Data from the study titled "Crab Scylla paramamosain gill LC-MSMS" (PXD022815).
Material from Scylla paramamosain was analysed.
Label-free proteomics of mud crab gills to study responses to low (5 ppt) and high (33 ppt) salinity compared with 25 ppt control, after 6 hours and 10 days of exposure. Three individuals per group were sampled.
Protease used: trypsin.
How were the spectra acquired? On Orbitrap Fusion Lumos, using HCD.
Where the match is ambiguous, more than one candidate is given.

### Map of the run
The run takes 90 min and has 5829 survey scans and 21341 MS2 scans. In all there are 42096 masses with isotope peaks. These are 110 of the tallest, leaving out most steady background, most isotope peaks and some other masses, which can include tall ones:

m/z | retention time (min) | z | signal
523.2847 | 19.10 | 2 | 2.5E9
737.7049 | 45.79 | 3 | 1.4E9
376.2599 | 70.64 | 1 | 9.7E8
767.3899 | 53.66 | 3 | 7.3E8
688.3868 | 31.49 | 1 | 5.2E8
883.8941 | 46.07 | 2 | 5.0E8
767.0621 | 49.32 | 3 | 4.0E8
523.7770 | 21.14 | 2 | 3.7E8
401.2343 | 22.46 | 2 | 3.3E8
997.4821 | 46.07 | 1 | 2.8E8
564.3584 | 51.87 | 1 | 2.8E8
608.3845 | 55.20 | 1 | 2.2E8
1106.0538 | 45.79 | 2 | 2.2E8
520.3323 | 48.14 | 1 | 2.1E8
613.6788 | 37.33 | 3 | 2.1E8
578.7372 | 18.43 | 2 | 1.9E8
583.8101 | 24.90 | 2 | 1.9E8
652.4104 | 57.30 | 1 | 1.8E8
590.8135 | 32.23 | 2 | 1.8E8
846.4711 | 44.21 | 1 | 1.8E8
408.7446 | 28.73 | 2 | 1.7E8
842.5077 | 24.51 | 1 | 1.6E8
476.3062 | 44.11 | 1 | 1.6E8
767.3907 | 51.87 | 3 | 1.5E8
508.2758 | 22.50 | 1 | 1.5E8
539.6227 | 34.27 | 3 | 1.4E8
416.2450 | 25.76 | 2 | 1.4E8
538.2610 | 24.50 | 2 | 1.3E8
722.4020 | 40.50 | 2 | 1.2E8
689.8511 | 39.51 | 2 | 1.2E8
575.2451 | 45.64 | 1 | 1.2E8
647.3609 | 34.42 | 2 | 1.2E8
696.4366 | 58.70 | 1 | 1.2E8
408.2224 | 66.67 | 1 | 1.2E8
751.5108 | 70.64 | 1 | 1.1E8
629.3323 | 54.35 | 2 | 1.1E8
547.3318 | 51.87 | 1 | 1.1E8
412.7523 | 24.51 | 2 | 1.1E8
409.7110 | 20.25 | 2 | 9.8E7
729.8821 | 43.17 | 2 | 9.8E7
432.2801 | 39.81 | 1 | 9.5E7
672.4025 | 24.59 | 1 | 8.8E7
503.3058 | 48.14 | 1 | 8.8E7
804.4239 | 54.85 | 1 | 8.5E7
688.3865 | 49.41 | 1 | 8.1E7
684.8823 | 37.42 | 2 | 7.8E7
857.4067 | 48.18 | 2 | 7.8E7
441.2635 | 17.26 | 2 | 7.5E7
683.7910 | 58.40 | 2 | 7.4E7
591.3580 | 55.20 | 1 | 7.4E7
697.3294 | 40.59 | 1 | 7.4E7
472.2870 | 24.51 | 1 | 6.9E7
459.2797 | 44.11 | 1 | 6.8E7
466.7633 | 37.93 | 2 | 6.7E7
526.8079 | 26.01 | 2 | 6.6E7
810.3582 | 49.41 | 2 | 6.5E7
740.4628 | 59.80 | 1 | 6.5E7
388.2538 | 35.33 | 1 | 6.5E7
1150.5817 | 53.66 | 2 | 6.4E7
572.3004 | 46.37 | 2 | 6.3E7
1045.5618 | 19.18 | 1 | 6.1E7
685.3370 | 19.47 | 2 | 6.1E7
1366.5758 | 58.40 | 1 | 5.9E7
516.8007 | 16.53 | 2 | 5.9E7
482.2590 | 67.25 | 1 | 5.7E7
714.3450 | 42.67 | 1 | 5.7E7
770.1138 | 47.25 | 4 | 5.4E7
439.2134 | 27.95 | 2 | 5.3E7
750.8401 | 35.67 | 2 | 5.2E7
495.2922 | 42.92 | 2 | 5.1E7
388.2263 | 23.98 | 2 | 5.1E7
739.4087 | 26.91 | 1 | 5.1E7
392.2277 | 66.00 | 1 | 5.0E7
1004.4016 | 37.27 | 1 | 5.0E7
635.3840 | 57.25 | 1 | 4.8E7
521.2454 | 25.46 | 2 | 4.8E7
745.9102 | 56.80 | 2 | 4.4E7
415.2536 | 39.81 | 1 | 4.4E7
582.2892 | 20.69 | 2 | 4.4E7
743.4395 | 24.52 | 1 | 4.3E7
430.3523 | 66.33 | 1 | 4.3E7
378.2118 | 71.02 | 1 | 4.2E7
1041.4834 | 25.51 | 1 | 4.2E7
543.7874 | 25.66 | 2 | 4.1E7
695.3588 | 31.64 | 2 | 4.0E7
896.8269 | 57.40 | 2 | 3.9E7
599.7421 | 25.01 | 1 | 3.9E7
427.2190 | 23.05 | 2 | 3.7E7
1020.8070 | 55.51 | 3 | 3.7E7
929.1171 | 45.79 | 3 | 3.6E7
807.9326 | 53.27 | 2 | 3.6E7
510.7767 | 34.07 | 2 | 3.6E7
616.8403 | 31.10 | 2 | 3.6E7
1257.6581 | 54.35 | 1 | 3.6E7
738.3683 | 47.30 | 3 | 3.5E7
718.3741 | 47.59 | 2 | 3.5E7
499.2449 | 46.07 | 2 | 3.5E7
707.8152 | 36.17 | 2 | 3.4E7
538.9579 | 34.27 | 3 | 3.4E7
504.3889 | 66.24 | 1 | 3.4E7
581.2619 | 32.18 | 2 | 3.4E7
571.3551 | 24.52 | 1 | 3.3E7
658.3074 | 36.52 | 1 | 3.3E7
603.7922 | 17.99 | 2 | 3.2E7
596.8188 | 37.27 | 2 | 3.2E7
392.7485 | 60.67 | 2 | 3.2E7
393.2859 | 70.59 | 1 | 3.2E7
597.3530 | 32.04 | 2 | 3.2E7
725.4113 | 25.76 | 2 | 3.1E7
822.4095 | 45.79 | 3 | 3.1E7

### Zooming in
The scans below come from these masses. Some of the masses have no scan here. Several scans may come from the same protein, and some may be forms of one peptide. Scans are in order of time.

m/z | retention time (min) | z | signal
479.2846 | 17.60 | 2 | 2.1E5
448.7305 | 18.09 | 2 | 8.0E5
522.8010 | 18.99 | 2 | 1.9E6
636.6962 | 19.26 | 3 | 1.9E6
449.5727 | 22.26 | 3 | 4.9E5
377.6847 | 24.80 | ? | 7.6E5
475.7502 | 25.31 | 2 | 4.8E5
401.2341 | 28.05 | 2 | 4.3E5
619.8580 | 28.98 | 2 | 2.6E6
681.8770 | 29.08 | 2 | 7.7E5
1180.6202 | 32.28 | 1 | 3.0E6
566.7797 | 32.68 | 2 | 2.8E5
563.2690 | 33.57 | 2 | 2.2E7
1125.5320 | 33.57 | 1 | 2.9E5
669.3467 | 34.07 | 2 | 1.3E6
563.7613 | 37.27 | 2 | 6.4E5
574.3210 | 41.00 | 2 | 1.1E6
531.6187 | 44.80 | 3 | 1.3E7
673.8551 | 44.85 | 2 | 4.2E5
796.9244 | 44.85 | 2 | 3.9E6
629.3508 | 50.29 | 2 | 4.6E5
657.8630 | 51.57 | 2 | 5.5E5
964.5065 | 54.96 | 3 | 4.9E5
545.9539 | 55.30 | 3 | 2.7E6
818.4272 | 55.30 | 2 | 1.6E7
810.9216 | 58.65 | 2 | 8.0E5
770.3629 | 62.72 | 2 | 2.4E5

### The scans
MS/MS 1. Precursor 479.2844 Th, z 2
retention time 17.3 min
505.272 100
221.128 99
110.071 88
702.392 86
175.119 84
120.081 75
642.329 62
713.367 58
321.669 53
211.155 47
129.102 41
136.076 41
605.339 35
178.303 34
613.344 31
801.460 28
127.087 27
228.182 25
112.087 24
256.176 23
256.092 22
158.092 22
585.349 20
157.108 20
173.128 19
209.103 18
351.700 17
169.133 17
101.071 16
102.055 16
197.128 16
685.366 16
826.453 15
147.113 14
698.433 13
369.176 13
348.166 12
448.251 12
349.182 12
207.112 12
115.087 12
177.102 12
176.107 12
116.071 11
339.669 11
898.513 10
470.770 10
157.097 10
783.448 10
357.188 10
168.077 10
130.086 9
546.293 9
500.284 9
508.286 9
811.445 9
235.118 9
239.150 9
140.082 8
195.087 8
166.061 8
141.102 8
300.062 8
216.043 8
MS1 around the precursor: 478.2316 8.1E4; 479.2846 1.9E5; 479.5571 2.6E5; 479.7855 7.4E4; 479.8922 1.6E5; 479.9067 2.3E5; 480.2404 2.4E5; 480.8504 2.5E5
What each peak is: 112.09 is immonium R-NH3, 136.08 is immonium Y, 157.11 is y1-H2O, 158.09 is y1-NH3, 175.12 is y1, 228.18 is a2, 239.15 is b2-NH3, 256.18 is b2, 351.70 is y6++, 470.77 is precursor-NH3++, 508.29 is y4, 585.35 is a5, 605.34 is y5, 613.34 is b5, 685.37 is y6-NH3, 702.39 is y6, 783.45 is b7, 801.46 is y7
Hits: {"RVPPYLGR": "99%"}
Protein: Crustin antimicrobial peptide (B4XW91)

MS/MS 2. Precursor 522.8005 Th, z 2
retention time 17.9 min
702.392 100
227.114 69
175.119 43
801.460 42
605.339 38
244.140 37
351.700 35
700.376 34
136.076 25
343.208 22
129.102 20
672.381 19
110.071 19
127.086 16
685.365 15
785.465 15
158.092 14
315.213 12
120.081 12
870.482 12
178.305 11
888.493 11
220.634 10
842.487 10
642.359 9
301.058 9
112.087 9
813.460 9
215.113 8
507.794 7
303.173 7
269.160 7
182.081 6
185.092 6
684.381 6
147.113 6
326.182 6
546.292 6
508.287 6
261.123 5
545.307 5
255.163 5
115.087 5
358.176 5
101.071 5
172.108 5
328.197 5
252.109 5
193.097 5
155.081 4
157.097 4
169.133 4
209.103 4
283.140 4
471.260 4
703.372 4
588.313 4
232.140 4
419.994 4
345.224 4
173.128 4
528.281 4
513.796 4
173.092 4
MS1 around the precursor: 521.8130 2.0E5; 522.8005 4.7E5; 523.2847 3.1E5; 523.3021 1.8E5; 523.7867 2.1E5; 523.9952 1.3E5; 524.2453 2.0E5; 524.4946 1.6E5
Relative to scan 1, the neutral mass is about 87.03 Da heavier. Recurring here: scan 1's y1, y4, y5, y6, y6++ and y7. Moved by the same mass: scan 1's b2 to 343.21 (b3 here), b5 to 700.38 (b6 here), b7 to 870.48 (b8 here).
What each peak is: 112.09 is immonium R-NH3, 136.08 is immonium Y, 158.09 is y1-NH3, 175.12 is y1, 215.11 is y2-NH3, 220.63 is b4++, 227.11 is b2-NH3, 232.14 is y2, 244.14 is b2, 261.12 is internal-PY, 269.16 is b5++, 303.17 is y5++, 315.21 is a3, 326.18 is b3-NH3, 328.20 is y3-NH3, 343.21 is b3, 345.22 is y3, 351.70 is y6++, 358.18 is internal-PPY, 471.26 is internal-PPYL, 508.29 is y4, 513.80 is precursor-H2O++, 528.28 is internal-PPYLG, 588.31 is y5-NH3, 605.34 is y5, 672.38 is a6, 685.37 is y6-NH3, 700.38 is b6, 702.39 is y6, 785.47 is a7, 801.46 is y7, 813.46 is b7, 842.49 is a8, 870.48 is b8
Hits: {"SRVPPYLGR": "99%"}
Protein: Crustin antimicrobial peptide (B4XW91)

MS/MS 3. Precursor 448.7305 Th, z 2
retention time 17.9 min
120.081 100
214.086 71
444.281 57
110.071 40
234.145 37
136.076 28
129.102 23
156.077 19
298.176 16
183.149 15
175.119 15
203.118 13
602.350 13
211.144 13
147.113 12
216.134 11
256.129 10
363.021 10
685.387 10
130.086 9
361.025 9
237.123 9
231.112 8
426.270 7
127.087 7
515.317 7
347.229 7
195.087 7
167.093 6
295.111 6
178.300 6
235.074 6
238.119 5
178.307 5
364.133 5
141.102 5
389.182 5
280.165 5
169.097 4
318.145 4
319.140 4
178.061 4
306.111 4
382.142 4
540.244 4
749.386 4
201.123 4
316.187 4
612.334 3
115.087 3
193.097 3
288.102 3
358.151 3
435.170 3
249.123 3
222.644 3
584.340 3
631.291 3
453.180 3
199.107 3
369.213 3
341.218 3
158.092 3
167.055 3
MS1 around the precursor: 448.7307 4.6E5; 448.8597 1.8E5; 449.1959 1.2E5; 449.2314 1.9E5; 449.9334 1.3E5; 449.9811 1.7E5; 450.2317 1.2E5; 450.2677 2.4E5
What each peak is: 120.08 is immonium F, 129.10 is y1-H2O, 130.09 is y1-NH3, 141.10 is internal-AP-CO, 147.11 is y1, 169.10 is internal-AP, 183.15 is internal-PL-CO, 201.12 is internal-LS, 211.14 is internal-PL, 216.13 is y2-H2O, 222.64 is y4++, 231.11 is b2-CH4SO, 234.15 is y2, 235.07 is internal-M[+15.9949]S, 238.12 is internal-SAP-H2O, 256.13 is internal-SAP, 280.17 is internal-PLS-H2O, 288.10 is internal-M[+15.9949]SA-H2O, 295.11 is b2, 298.18 is internal-PLS, 306.11 is internal-M[+15.9949]SA, 318.15 is b3-CH4SO, 347.23 is y3, 364.13 is b3-H2O, 369.21 is internal-SAPL, 382.14 is b3, 389.18 is b4-CH4SO, 426.27 is y4-H2O, 435.17 is b4-H2O, 444.28 is y4, 453.18 is b4, 515.32 is y5, 584.34 is y6-H2O, 602.35 is y6, 685.39 is y7-CH4SO, 749.39 is y7
Hits: {"FM[+15.9949]SAPLSK": "99%"}
Protein: KOW domain-containing protein (O3P69_010699, A0AAW0THS6)

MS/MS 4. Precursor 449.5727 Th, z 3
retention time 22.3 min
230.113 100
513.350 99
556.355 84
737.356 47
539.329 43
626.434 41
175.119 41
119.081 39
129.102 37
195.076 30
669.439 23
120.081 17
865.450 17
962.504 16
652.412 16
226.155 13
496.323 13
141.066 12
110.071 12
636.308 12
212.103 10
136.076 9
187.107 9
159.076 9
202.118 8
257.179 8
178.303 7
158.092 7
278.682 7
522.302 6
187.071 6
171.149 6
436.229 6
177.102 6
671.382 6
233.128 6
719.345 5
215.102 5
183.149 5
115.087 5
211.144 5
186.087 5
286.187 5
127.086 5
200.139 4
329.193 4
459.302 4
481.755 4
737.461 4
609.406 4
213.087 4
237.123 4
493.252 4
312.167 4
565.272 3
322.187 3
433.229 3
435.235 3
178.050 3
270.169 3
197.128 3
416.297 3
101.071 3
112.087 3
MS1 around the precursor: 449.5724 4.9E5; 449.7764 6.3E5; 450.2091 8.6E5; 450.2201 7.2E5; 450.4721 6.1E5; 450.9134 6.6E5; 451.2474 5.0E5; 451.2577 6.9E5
What each peak is: 112.09 is immonium R-NH3, 120.08 is immonium F, 158.09 is y1-NH3, 159.08 is a2, 175.12 is y1, 187.07 is b2, 322.19 is y2, 433.23 is y7++, 436.23 is y3, 481.76 is y8++, 565.27 is y4, 636.31 is y5, 719.35 is y6-H2O, 737.36 is y6, 865.45 is y7, 962.50 is y8
Hits: {"ADVVPKTAENFR": "99%"}
Protein: Peptidyl-prolyl cis-trans isomerase (J7K1F3)

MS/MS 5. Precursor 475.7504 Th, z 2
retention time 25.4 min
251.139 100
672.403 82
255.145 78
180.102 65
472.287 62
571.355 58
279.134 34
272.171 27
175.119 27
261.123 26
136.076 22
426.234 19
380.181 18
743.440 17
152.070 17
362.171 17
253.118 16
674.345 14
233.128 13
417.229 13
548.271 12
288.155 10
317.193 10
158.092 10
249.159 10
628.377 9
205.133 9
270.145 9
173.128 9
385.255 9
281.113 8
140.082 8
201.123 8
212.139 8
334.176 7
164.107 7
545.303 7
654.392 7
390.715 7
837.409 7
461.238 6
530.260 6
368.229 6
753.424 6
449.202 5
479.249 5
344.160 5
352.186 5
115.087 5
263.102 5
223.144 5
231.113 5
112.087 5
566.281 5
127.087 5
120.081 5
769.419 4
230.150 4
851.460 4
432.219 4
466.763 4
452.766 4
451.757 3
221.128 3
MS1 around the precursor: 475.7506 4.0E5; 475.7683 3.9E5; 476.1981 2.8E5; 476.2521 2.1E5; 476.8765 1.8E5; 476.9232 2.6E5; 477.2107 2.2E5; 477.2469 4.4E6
What each peak is: 112.09 is immonium R-NH3, 136.08 is immonium Y, 158.09 is y1-NH3, 175.12 is y1, 249.16 is a2, 317.19 is y3, 432.22 is y4, 545.30 is y5, 674.35 is y6, 837.41 is y7
Hits: {"LYEIDAAR": "90%"}
Protein: Large ribosomal subunit protein uL23 N-terminal domain-containing protein (O3P69_002228, A0AAW0V678)

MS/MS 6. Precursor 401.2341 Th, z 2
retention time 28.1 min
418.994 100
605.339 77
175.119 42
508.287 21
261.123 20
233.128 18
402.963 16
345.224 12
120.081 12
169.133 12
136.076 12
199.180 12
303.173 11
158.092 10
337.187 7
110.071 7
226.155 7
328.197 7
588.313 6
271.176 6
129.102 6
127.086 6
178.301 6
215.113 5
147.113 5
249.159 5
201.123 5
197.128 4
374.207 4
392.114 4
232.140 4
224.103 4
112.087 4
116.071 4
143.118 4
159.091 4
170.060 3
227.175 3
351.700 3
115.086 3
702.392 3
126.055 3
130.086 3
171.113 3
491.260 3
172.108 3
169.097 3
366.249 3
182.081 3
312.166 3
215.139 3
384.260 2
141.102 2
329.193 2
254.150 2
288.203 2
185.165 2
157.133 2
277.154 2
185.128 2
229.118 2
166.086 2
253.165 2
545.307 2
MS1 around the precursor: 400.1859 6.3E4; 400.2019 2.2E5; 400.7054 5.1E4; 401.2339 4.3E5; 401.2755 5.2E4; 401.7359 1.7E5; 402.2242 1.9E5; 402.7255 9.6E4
Relative to scan 1, the neutral mass is about 156.10 Da lighter. The peaks in common include that scan's y1, y4, y5, y6 and y6++.
What each peak is: 112.09 is immonium R-NH3, 136.08 is immonium Y, 143.12 is internal-LG-CO, 158.09 is y1-NH3, 169.13 is a2, 171.11 is internal-LG, 175.12 is y1, 197.13 is b2, 215.11 is y2-NH3, 232.14 is y2, 233.13 is internal-PY-CO, 249.16 is internal-YL-CO, 261.12 is internal-PY, 277.15 is internal-YL, 303.17 is y5++, 328.20 is y3-NH3, 345.22 is y3, 351.70 is y6++, 374.21 is internal-PYL, 491.26 is y4-NH3, 508.29 is y4, 588.31 is y5-NH3, 605.34 is y5, 702.39 is y6
Hits: {"VPPYLGR": "99%"}
Protein: Crustin antimicrobial peptide (B4XW91)

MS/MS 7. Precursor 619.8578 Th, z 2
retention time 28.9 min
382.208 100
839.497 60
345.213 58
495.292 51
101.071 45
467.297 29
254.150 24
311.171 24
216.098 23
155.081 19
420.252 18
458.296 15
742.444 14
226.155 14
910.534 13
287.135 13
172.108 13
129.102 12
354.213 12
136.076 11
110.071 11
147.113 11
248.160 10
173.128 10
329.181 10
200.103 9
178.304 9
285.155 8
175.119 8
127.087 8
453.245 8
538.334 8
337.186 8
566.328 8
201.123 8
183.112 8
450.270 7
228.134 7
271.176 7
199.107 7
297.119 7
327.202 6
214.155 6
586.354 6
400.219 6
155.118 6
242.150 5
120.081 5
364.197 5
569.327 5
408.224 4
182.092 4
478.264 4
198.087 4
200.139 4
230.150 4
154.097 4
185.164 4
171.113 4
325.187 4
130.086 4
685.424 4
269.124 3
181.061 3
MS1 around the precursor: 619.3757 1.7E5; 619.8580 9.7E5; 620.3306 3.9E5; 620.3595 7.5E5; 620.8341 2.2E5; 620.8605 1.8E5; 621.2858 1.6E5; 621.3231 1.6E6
What each peak is: 101.07 is immonium Q, 127.09 is internal-PG-CO, 129.10 is y1-H2O, 130.09 is y1-NH3, 147.11 is y1, 155.08 is internal-PG, 171.11 is internal-PT-CO, 172.11 is internal-QA-CO, 173.13 is a2, 183.11 is b2-H2O, 198.09 is internal-SQ-H2O, 199.11 is internal-PT, 200.10 is internal-QA, 200.14 is internal-VQ-CO, 201.12 is b2, 214.16 is internal-QI-CO, 216.10 is internal-SQ, 228.13 is internal-VQ, 230.15 is y2-H2O, 242.15 is internal-QI, 248.16 is y2, 254.15 is internal-PGV, 269.12 is internal-SQA-H2O, 285.16 is internal-GVQ, 287.14 is internal-SQA, 311.17 is b3-H2O, 325.19 is internal-APGV, 327.20 is y3-H2O, 329.18 is b3, 345.21 is y3, 382.21 is b4-H2O, 400.22 is b4, 420.25 is y8++, 458.30 is y4, 495.29 is internal-PGVQI, 569.33 is y5-NH3, 586.35 is y5, 685.42 is y6, 742.44 is y7, 839.50 is y8, 910.53 is y9
Hits: {"LSQAPGVQIPTK": "99%"}
Protein: Uncharacterized protein (O3P69_001613, A0AAW0V1H0)

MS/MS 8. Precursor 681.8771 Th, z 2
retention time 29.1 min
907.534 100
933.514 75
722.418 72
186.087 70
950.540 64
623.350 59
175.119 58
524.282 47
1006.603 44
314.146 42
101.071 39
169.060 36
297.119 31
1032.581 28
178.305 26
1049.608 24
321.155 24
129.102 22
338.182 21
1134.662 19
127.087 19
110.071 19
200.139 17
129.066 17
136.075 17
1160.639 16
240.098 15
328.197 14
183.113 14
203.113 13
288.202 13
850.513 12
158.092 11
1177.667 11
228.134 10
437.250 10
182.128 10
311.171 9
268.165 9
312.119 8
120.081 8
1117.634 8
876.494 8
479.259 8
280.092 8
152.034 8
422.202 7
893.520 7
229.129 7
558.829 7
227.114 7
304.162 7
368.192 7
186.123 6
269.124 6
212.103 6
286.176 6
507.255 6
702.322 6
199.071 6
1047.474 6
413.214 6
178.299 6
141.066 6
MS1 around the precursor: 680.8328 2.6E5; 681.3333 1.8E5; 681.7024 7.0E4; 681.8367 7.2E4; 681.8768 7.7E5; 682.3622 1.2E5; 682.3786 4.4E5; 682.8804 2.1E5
What each peak is: 101.07 is immonium Q, 136.08 is immonium Y, 158.09 is a2, 169.06 is b2-NH3, 175.12 is y1, 186.09 is b2, 200.14 is internal-QV-CO, 228.13 is internal-QV, 229.13 is internal-GK[+43.0058], 268.17 is internal-VVS-H2O, 286.18 is internal-VVS, 297.12 is b3-NH3, 314.15 is b3, 321.16 is y2-NH3, 328.20 is internal-VGK[+43.0058], 338.18 is y2, 413.21 is b4, 437.25 is y3, 507.26 is y4-NH3, 524.28 is y4, 623.35 is y5, 722.42 is y6, 876.49 is y7-NH3, 893.52 is y7, 933.51 is y8-NH3, 950.54 is y8, 1032.58 is y9-NH3, 1049.61 is y9, 1160.64 is y10-NH3, 1177.67 is y10
Hits: {"GQQVGK[+43.0058]VVSVYR": "90%"}
Protein: KOW domain-containing protein (O3P69_010699, A0AAW0THS6)

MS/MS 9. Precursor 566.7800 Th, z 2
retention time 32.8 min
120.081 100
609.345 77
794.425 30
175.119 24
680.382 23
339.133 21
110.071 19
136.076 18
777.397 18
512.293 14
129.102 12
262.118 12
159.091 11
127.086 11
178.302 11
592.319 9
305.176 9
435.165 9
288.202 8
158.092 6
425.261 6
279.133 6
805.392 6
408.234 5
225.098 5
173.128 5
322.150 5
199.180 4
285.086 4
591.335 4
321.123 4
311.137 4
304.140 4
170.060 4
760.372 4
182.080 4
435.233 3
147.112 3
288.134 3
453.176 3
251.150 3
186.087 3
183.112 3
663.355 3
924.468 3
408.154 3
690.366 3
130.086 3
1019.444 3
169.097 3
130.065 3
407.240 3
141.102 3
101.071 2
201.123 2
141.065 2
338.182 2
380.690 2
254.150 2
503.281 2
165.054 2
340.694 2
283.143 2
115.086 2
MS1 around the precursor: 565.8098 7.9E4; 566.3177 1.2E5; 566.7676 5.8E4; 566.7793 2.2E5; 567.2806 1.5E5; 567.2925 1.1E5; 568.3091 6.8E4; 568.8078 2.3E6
What each peak is: 110.07 is immonium H, 120.08 is immonium F, 136.08 is immonium Y, 141.10 is internal-AP-CO, 158.09 is y1-NH3, 169.10 is internal-AP, 175.12 is y1, 186.09 is internal-NA, 225.10 is internal-SH, 251.15 is internal-HI, 262.12 is internal-FN, 288.20 is y2, 304.14 is internal-PSH-H2O, 305.18 is y5++, 311.14 is a2, 321.12 is b2-H2O, 322.15 is internal-PSH, 338.18 is internal-SHI, 339.13 is b2, 340.69 is y6++, 408.23 is y3-NH3, 425.26 is y3, 435.17 is b3-H2O, 435.23 is internal-PSHI, 453.18 is b3, 512.29 is y4, 591.34 is y5-H2O, 592.32 is y5-NH3, 609.35 is y5, 663.36 is y6-NH3, 680.38 is y6, 777.40 is y7-NH3, 794.43 is y7, 924.47 is y8-NH3
Hits: {"[+27.9949]-YFNAPSHIR": "90%"}
Protein: KOW domain-containing protein (O3P69_010699, A0AAW0THS6)

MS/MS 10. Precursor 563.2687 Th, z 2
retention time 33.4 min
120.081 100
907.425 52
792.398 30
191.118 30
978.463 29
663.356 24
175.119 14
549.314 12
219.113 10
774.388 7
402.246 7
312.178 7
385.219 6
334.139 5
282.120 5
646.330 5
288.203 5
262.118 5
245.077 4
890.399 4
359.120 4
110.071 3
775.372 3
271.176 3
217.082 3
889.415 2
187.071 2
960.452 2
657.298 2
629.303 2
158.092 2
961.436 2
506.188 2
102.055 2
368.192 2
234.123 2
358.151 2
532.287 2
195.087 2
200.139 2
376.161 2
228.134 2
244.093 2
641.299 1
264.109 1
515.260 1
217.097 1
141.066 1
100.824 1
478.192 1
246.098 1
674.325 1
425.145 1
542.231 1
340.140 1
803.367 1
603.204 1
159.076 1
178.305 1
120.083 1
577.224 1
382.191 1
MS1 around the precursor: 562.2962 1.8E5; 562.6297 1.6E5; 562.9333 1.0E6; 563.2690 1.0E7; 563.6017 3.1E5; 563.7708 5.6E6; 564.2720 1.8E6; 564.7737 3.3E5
What each peak is: 102.06 is immonium E, 120.08 is immonium F, 158.09 is y1-NH3, 159.08 is internal-AD-CO, 175.12 is y1, 187.07 is internal-AD, 191.12 is a2, 200.14 is internal-NL-CO, 217.08 is internal-DE-CO, 219.11 is b2, 228.13 is internal-NL, 234.12 is internal-NF-CO, 244.09 is internal-EN, 245.08 is internal-DE, 262.12 is internal-NF, 271.18 is y2-NH3, 288.20 is y2, 334.14 is b3, 359.12 is internal-DEN, 376.16 is internal-NFN, 385.22 is y3-NH3, 402.25 is y3, 506.19 is internal-DENF, 532.29 is y4-NH3, 549.31 is y4, 577.22 is b5, 646.33 is y5-NH3, 663.36 is y5, 774.39 is y6-H2O, 775.37 is y6-NH3, 792.40 is y6, 889.42 is y7-H2O, 890.40 is y7-NH3, 907.43 is y7, 960.45 is y8-H2O, 961.44 is y8-NH3, 978.46 is y8
Hits: {"FADENFNLR": "99%"}
Protein: Peptidyl-prolyl cis-trans isomerase (J7K1F3)

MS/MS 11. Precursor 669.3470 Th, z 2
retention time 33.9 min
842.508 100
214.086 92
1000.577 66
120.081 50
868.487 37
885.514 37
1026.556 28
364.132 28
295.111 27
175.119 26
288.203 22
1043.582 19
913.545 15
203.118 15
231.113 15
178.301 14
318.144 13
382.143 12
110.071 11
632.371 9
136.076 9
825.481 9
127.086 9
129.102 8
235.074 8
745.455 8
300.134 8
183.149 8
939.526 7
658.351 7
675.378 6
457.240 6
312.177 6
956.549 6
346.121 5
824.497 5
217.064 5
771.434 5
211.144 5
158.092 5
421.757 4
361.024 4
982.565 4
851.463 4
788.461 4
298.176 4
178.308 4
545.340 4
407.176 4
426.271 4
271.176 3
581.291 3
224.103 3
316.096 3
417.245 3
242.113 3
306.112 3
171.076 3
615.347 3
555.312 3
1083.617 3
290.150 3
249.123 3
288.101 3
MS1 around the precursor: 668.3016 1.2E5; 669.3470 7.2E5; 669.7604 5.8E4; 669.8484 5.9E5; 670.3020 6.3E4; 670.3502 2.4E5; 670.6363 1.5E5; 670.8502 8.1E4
What each peak is: no assignments
Hits: no reliable match

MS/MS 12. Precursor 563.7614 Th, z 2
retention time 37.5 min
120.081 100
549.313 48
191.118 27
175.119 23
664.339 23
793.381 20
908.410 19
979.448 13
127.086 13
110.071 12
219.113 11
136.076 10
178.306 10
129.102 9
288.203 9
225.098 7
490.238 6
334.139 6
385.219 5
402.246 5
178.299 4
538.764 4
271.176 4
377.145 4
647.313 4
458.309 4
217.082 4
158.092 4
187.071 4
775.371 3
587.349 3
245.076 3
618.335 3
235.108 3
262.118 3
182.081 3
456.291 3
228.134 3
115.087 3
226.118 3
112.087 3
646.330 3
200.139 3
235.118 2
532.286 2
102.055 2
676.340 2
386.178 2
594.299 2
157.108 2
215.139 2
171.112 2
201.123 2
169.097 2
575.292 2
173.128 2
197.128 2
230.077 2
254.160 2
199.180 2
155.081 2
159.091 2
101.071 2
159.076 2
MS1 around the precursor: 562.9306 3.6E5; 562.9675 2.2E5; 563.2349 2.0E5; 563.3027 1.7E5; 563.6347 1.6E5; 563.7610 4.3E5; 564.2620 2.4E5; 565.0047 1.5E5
Relative to scan 10, the neutral mass is about 0.99 Da heavier. The peaks in common include that scan's b2, b3, y1, y2, y3 and y4. Moved by the same mass: scan 10's y5 to 664.34, y6 to 793.38, y7 to 908.41, y8 to 979.45.
What each peak is: 102.06 is immonium E, 112.09 is immonium R-NH3, 120.08 is immonium F, 157.11 is y1-H2O, 158.09 is y1-NH3, 159.08 is internal-AD-CO, 175.12 is y1, 187.07 is internal-AD, 191.12 is a2, 200.14 is internal-NL-CO, 217.08 is internal-DE-CO, 219.11 is b2, 228.13 is internal-NL, 245.08 is internal-DE, 262.12 is internal-FN, 271.18 is y2-NH3, 288.20 is y2, 334.14 is b3, 377.15 is internal-N[+0.9840]FN, 385.22 is y3-NH3, 402.25 is y3, 532.29 is y4-NH3, 549.31 is y4, 647.31 is y5-NH3, 664.34 is y5, 775.37 is y6-H2O, 793.38 is y6, 908.41 is y7, 979.45 is y8
Hits: {"FADEN[+0.9840]FNLR": "99%"}
Protein: Peptidyl-prolyl cis-trans isomerase (J7K1F3)

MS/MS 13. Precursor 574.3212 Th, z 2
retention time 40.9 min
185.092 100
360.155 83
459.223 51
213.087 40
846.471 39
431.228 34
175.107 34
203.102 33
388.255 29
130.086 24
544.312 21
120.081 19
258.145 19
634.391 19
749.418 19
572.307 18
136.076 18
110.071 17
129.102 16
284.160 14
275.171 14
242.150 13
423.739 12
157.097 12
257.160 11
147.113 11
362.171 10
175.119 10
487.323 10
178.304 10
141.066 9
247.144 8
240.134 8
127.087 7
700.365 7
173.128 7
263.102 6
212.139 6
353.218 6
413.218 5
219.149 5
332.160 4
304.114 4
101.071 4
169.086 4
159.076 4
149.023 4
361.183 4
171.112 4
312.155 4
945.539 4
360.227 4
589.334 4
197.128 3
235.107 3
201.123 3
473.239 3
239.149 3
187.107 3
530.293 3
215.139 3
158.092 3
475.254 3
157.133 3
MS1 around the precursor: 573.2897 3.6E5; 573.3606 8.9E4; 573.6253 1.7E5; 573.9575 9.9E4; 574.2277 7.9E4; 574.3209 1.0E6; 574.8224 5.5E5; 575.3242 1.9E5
What each peak is: 101.07 is immonium Q, 120.08 is immonium F, 129.10 is y1-H2O, 130.09 is y1-NH3, 147.11 is y1, 173.13 is internal-TV-CO, 175.11 is a2, 185.09 is b2-H2O, 197.13 is internal-VP, 201.12 is internal-TV, 203.10 is b2, 213.09 is internal-PD, 219.15 is internal-FV-CO, 235.11 is internal-DF-CO, 242.15 is internal-LQ, 247.14 is internal-FV, 257.16 is y2-H2O, 258.15 is y2-NH3, 263.10 is internal-DF, 275.17 is y2, 284.16 is b3-H2O, 312.16 is internal-VPD, 360.16 is internal-PDF, 360.23 is internal-FVL, 362.17 is internal-DFV, 388.26 is y3, 423.74 is y7++, 459.22 is internal-VPDF, 475.25 is internal-DFVL, 487.32 is y4, 572.31 is internal-PDFVL, 634.39 is y5, 700.37 is internal-PDFVLQ, 749.42 is y6, 846.47 is y7, 945.54 is y8
Hits: {"TTVPDFVLQK": "99%"}
Protein: Uncharacterized protein (O3P69_001613, A0AAW0V1H0)

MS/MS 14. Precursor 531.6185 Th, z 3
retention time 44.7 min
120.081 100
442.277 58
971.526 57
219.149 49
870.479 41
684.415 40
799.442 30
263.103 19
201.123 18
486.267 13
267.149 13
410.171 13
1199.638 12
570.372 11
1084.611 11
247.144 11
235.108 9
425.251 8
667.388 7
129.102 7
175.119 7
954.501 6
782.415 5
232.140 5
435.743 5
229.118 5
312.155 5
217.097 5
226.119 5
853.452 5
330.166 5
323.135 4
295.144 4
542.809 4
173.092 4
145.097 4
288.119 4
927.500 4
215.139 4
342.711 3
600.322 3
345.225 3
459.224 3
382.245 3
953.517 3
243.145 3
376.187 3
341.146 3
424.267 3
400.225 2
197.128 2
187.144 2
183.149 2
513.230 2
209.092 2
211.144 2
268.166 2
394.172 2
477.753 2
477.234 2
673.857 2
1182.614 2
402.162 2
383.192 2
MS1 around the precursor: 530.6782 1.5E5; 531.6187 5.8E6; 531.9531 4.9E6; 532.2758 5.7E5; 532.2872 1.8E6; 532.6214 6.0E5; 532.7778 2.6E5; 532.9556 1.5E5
What each peak is: 120.08 is immonium F, 145.10 is internal-TA-CO, 173.09 is internal-TA, 175.12 is y1, 183.15 is internal-PL-CO, 187.14 is internal-IT-CO, 197.13 is internal-IT-H2O, 201.12 is internal-DI-CO, 211.14 is internal-PL, 215.14 is internal-IT, 219.15 is a2, 229.12 is internal-DI, 232.14 is y2, 235.11 is internal-FD-CO, 243.15 is internal-NK, 247.14 is b2, 263.10 is internal-FD, 267.15 is internal-FF-CO, 268.17 is internal-PLG, 288.12 is internal-TAD, 295.14 is internal-FF, 312.16 is internal-DIT-H2O, 330.17 is internal-DIT, 342.71 is y6++, 345.23 is y3, 376.19 is internal-FDI, 400.23 is y7++, 402.16 is internal-TADN, 410.17 is internal-FFD, 424.27 is y4-H2O, 425.25 is y4-NH3, 435.74 is y8++, 442.28 is y4, 477.23 is internal-FDIT, 477.75 is y9-NH3++, 486.27 is y9++, 542.81 is y10++, 570.37 is y5, 600.32 is y11++, 667.39 is y6-NH3, 673.86 is y12++, 684.42 is y6, 782.42 is y7-NH3, 799.44 is y7, 853.45 is y8-NH3, 870.48 is y8, 953.52 is y9-H2O, 954.50 is y9-NH3, 971.53 is y9, 1084.61 is y10, 1182.61 is y11-NH3, 1199.64 is y11
Hits: {"VFFDITADNKPLGR": "99%"}
Protein: Peptidyl-prolyl cis-trans isomerase (J7K1F3)

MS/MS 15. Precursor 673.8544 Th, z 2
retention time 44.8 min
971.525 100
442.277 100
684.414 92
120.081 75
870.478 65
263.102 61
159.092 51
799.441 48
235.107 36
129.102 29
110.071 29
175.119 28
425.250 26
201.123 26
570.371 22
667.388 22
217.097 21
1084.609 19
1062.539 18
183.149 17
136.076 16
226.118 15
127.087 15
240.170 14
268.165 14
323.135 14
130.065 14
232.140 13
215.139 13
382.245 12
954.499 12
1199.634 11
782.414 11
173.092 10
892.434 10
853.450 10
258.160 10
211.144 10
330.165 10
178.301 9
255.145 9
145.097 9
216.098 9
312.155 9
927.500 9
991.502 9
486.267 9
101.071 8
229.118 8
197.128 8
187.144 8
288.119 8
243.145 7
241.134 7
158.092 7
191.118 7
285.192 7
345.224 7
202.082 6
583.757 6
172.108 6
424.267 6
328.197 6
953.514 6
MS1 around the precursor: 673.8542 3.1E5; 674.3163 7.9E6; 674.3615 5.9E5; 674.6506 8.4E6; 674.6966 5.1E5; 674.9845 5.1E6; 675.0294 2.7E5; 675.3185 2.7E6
Against scan 14, this peptide measures about 246.14 Da lighter. The peaks in common include that scan's y5, y6, y7, y8, y9, y9++, y10 and y11.
What each peak is: 120.08 is immonium F, 145.10 is internal-TA-CO, 158.09 is y1-NH3, 173.09 is internal-TA, 175.12 is y1, 183.15 is internal-PL-CO, 187.14 is internal-IT-CO, 197.13 is internal-IT-H2O, 201.12 is internal-DI-CO, 211.14 is internal-PL, 215.14 is internal-IT, 229.12 is internal-DI, 232.14 is y2, 235.11 is a2, 243.15 is internal-NK, 263.10 is b2, 268.17 is internal-PLG, 288.12 is internal-TAD, 312.16 is internal-DIT-H2O, 328.20 is y3-NH3, 330.17 is internal-DIT, 345.22 is y3, 424.27 is y4-H2O, 425.25 is y4-NH3, 442.28 is y4, 486.27 is y9++, 570.37 is y5, 667.39 is y6-NH3, 684.41 is y6, 782.41 is y7-NH3, 799.44 is y7, 853.45 is y8-NH3, 870.48 is y8, 953.51 is y9-H2O, 954.50 is y9-NH3, 971.53 is y9, 1084.61 is y10, 1199.63 is y11
Hits: {"FDITADNKPLGR": "99%"}
Protein: Peptidyl-prolyl cis-trans isomerase (J7K1F3)

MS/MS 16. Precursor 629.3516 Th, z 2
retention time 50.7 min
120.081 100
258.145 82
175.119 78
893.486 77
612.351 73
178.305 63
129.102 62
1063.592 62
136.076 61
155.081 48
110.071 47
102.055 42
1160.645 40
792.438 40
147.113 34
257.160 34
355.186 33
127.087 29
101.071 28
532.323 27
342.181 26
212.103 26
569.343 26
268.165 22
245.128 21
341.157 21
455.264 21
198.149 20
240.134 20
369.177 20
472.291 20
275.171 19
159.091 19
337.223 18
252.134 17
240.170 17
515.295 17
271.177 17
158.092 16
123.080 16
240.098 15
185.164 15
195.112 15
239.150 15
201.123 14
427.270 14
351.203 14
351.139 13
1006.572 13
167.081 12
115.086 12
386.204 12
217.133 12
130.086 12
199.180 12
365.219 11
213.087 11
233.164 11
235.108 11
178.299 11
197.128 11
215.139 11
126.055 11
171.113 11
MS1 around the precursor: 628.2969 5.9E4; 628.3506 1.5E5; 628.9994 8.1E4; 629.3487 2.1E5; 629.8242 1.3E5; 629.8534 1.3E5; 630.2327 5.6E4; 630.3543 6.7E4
What each peak is: 120.08 is immonium F, 136.08 is immonium Y, 158.09 is y1-NH3, 175.12 is y1, 195.11 is b2, 252.13 is b3, 268.17 is internal-PGI, 271.18 is y2-NH3, 337.22 is a4, 342.18 is internal-PPF, 365.22 is b4, 455.26 is internal-PPFI, 515.30 is y4-NH3, 532.32 is y4, 612.35 is y5-NH3, 792.44 is y6, 893.49 is y7, 1006.57 is y8, 1063.59 is y9, 1160.65 is y10
Hits: {"PPGITYPPFIR": "99%"}
Protein: Crustin antimicrobial peptide (B4XW91)

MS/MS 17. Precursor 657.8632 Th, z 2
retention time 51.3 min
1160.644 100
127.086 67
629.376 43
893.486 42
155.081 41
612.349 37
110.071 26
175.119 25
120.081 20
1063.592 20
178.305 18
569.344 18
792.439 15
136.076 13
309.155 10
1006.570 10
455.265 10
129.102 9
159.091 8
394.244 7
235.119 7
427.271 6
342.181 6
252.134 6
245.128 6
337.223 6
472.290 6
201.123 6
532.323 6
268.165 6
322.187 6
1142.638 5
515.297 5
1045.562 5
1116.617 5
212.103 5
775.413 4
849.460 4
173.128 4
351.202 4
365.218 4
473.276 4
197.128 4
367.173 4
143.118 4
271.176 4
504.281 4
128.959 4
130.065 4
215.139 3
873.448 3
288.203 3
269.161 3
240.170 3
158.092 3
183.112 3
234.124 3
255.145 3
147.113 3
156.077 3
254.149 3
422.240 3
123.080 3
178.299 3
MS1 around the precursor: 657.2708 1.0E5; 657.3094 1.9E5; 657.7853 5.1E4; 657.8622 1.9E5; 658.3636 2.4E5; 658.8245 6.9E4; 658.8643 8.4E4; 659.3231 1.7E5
Relative to scan 16, the neutral mass is about 57.02 Da heavier. Recurring here: scan 16's y1, y4, y6, y7, y8, y9 and y10. Shifted by that mass: that scan's b2 to 252.13 (b3 here), b3 to 309.16 (b4 here), b4 to 422.24 (b5 here).
What each peak is: 120.08 is immonium F, 127.09 is a2, 136.08 is immonium Y, 155.08 is b2, 158.09 is y1-NH3, 175.12 is y1, 197.13 is internal-IT-H2O, 215.14 is internal-IT, 234.12 is b3-H2O, 245.13 is internal-PF, 252.13 is b3, 268.17 is internal-PGI, 271.18 is y2-NH3, 288.20 is y2, 309.16 is b4, 342.18 is internal-PPF, 365.22 is internal-PPGI, 394.24 is a5, 422.24 is b5, 455.27 is internal-PPFI, 515.30 is y4-NH3, 532.32 is y4, 612.35 is y5-NH3, 629.38 is y5, 775.41 is y6-NH3, 792.44 is y6, 893.49 is y7, 1006.57 is y8, 1063.59 is y9, 1142.64 is y10-H2O, 1160.64 is y10
Hits: {"GPPGITYPPFIR": "99%"}
Protein: Crustin antimicrobial peptide (B4XW91)

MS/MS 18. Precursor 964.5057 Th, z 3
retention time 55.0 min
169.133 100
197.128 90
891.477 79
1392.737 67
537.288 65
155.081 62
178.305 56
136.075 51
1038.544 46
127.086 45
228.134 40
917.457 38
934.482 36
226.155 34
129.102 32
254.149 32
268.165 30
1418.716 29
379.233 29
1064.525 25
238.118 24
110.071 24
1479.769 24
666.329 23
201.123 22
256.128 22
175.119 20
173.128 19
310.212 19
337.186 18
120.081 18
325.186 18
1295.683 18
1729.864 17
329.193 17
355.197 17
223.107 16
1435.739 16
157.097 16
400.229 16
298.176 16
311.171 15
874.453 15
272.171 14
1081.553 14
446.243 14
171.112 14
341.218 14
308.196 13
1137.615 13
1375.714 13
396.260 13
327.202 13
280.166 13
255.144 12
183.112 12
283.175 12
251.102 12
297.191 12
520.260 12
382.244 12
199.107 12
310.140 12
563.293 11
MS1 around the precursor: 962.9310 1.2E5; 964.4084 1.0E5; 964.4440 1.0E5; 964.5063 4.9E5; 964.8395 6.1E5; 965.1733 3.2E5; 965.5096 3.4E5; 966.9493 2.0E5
What each peak is: no assignments
Hits: no reliable match

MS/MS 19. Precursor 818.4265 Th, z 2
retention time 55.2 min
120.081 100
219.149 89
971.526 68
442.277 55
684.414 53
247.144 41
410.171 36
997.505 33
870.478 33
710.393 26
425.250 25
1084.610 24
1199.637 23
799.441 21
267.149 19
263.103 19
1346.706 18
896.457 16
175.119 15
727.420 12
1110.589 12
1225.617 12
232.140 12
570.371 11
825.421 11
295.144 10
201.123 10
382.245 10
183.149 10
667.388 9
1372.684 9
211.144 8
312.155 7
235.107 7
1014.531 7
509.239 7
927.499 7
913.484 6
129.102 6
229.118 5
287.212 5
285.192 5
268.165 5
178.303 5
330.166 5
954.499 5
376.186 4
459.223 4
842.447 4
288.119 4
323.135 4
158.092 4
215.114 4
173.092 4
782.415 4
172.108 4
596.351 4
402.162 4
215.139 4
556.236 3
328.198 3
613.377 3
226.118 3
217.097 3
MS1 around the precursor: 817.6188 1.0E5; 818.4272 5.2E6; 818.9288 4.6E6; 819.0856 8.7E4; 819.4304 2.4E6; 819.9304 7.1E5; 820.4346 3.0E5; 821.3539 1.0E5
Compared with scan 14, the neutral mass is about 43.00 Da heavier. Shared peaks include that scan's y4, y5, y6, y7, y8, y9, y10 and y11.
What each peak is: 120.08 is immonium F, 158.09 is y1-NH3, 173.09 is internal-TA, 175.12 is y1, 183.15 is internal-PL-CO, 201.12 is internal-DI-CO, 211.14 is internal-PL, 215.11 is y2-NH3, 215.14 is internal-IT, 229.12 is internal-DI, 232.14 is y2, 235.11 is internal-FD-CO, 263.10 is internal-FD, 267.15 is internal-FF-CO, 268.17 is internal-PLG, 288.12 is internal-TAD, 295.14 is internal-FF, 312.16 is internal-DIT-H2O, 328.20 is y3-NH3, 330.17 is internal-DIT, 376.19 is internal-FDI, 402.16 is internal-TADN, 410.17 is internal-FFD, 425.25 is y4-NH3, 442.28 is y4, 570.37 is y5, 667.39 is y6-NH3, 684.41 is y6, 782.42 is y7-NH3, 799.44 is y7, 870.48 is y8, 954.50 is y9-NH3, 971.53 is y9, 1084.61 is y10, 1199.64 is y11, 1346.71 is y12
Hits: {"[+43.0058]-VFFDITADNKPLGR": "60%"}
Protein: Peptidyl-prolyl cis-trans isomerase (J7K1F3), if the peptide is right

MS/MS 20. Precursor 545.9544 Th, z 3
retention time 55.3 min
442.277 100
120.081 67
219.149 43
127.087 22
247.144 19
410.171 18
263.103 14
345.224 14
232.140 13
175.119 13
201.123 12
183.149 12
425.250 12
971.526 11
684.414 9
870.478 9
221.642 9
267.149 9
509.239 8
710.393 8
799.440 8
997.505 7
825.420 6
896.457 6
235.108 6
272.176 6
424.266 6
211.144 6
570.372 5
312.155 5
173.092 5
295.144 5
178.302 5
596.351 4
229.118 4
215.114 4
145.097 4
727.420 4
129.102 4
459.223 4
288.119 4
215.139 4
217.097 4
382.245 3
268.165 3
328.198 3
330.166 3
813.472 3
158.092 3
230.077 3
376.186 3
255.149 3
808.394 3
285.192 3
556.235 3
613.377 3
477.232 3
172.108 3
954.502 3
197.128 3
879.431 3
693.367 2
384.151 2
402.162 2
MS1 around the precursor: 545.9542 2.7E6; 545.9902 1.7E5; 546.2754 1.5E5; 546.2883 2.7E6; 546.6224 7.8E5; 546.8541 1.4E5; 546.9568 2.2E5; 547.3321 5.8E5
What each peak is: no assignments
Hits: no reliable match

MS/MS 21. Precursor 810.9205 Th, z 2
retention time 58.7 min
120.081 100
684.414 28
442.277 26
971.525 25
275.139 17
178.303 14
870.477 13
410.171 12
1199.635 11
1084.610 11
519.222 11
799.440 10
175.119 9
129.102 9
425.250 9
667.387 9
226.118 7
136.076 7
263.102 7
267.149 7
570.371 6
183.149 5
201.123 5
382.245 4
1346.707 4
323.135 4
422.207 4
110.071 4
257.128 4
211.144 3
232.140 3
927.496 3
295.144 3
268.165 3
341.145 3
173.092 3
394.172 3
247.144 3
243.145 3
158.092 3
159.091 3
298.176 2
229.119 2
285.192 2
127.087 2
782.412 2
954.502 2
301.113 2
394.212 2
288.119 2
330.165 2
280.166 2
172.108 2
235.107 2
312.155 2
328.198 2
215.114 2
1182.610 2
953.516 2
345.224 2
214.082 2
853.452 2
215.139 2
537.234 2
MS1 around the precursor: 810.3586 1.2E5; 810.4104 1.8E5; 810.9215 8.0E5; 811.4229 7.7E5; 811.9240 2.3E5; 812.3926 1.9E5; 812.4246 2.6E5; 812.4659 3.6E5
Against scan 14, the neutral mass is about 27.99 Da heavier. Recurring here: scan 14's y4, y5, y6, y7, y8, y9, y10 and y11. Moved by the same mass: scan 14's b2 to 275.14.
What each peak is: 120.08 is immonium F, 158.09 is y1-NH3, 173.09 is internal-TA, 175.12 is y1, 183.15 is internal-PL-CO, 201.12 is internal-DI-CO, 211.14 is internal-PL, 215.11 is y2-NH3, 215.14 is internal-IT, 229.12 is internal-DI, 232.14 is y2, 235.11 is internal-FD-CO, 243.15 is internal-NK, 247.14 is a2, 257.13 is b2-H2O, 263.10 is internal-FD, 267.15 is internal-FF-CO, 268.17 is internal-PLG, 275.14 is b2, 288.12 is internal-TAD, 295.14 is internal-FF, 301.11 is internal-ADN, 312.16 is internal-DIT-H2O, 328.20 is y3-NH3, 330.17 is internal-DIT, 345.22 is y3, 394.21 is a3, 410.17 is internal-FFD, 422.21 is b3, 425.25 is y4-NH3, 442.28 is y4, 519.22 is b4-H2O, 537.23 is b4, 570.37 is y5, 667.39 is y6-NH3, 684.41 is y6, 782.41 is y7-NH3, 799.44 is y7, 853.45 is y8-NH3, 870.48 is y8, 953.52 is y9-H2O, 954.50 is y9-NH3, 971.53 is y9, 1084.61 is y10, 1182.61 is y11-NH3, 1199.64 is y11, 1346.71 is y12
Hits: {"[+27.9949]-VFFDITADNKPLGR": "85%"}
Protein: Peptidyl-prolyl cis-trans isomerase (J7K1F3)

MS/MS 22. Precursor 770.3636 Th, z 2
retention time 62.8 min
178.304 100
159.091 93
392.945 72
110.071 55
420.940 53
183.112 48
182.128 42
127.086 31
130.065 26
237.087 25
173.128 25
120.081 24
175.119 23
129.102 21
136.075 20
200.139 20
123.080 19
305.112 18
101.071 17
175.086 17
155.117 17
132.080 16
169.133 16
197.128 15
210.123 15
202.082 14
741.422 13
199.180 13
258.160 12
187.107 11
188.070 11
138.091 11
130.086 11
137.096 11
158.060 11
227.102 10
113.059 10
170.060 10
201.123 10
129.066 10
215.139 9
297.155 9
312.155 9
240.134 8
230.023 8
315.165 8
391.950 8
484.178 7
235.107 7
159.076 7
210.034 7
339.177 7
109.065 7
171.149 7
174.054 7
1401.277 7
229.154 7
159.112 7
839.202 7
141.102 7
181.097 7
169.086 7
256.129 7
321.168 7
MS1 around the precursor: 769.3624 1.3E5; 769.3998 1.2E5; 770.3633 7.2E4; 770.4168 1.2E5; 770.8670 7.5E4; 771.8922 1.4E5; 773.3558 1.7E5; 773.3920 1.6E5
What each peak is: no assignments
Hits: none found

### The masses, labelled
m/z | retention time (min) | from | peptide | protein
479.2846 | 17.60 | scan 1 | RVPPYLGR | Crustin antimicrobial peptide (B4XW91)
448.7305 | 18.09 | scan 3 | FM[+15.9949]SAPLSK | KOW domain-containing protein (A0AAW0THS6)
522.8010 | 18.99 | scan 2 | SRVPPYLGR | Crustin antimicrobial peptide (B4XW91)
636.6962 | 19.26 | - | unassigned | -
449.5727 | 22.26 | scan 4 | ADVVPKTAENFR | Peptidyl-prolyl cis-trans isomerase (J7K1F3)
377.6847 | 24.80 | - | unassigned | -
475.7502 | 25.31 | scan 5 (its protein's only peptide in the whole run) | LYEIDAAR | Large ribosomal subunit protein uL23 N-terminal domain-containing protein (A0AAW0V678) (rests on one peptide)
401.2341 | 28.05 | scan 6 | VPPYLGR | Crustin antimicrobial peptide (B4XW91)
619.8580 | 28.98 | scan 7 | LSQAPGVQIPTK | Uncharacterized protein (A0AAW0V1H0)
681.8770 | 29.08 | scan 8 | GQQVGK[+43.0058]VVSVYR | KOW domain-containing protein (A0AAW0THS6)
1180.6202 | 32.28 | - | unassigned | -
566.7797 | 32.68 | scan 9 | [+27.9949]-YFNAPSHIR | KOW domain-containing protein (A0AAW0THS6)
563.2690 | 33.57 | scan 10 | FADENFNLR | Peptidyl-prolyl cis-trans isomerase (J7K1F3)
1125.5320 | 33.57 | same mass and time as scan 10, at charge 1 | FADENFNLR | Peptidyl-prolyl cis-trans isomerase (J7K1F3)
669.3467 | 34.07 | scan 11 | unassigned | -
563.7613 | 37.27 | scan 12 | FADEN[+0.9840]FNLR | Peptidyl-prolyl cis-trans isomerase (J7K1F3)
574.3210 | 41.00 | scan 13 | TTVPDFVLQK | Uncharacterized protein (A0AAW0V1H0)
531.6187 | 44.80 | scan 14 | VFFDITADNKPLGR | Peptidyl-prolyl cis-trans isomerase (J7K1F3)
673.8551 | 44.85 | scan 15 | FDITADNKPLGR | Peptidyl-prolyl cis-trans isomerase (J7K1F3)
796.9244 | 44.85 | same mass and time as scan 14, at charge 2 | VFFDITADNKPLGR | Peptidyl-prolyl cis-trans isomerase (J7K1F3)
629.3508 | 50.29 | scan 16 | PPGITYPPFIR | Crustin antimicrobial peptide (B4XW91)
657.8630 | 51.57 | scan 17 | GPPGITYPPFIR | Crustin antimicrobial peptide (B4XW91)
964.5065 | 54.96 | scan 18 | unassigned | -
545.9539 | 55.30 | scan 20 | unassigned | -
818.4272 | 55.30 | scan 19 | [+43.0058]-VFFDITADNKPLGR (uncertain) | Peptidyl-prolyl cis-trans isomerase (J7K1F3), if the peptide is right
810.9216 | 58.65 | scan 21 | [+27.9949]-VFFDITADNKPLGR | Peptidyl-prolyl cis-trans isomerase (J7K1F3)
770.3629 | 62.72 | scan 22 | unassigned | -

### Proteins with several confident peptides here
- Scans 1, 2, 6, 16 and 17: 5 peptides of Crustin antimicrobial peptide (B4XW91). These scans cover residues 22-30 and 47-58 of its 111 residues.
- Scans 3, 8 and 9: 3 peptides of KOW domain-containing protein (O3P69_010699, A0AAW0THS6). These scans cover residues 26-34, 37-44 and 72-83 of its 152 residues.
- Scans 4, 10, 12, 14, 15 and 21: 4 peptides of Peptidyl-prolyl cis-trans isomerase (J7K1F3). These scans cover residues 6-19, 26-37 and 83-91 of its 164 residues. Scan 19 may belong here too.
- Scans 7 and 13: 2 peptides of Uncharacterized protein (O3P69_001613, A0AAW0V1H0). These scans cover residues 11-22 and 51-60 of its 112 residues.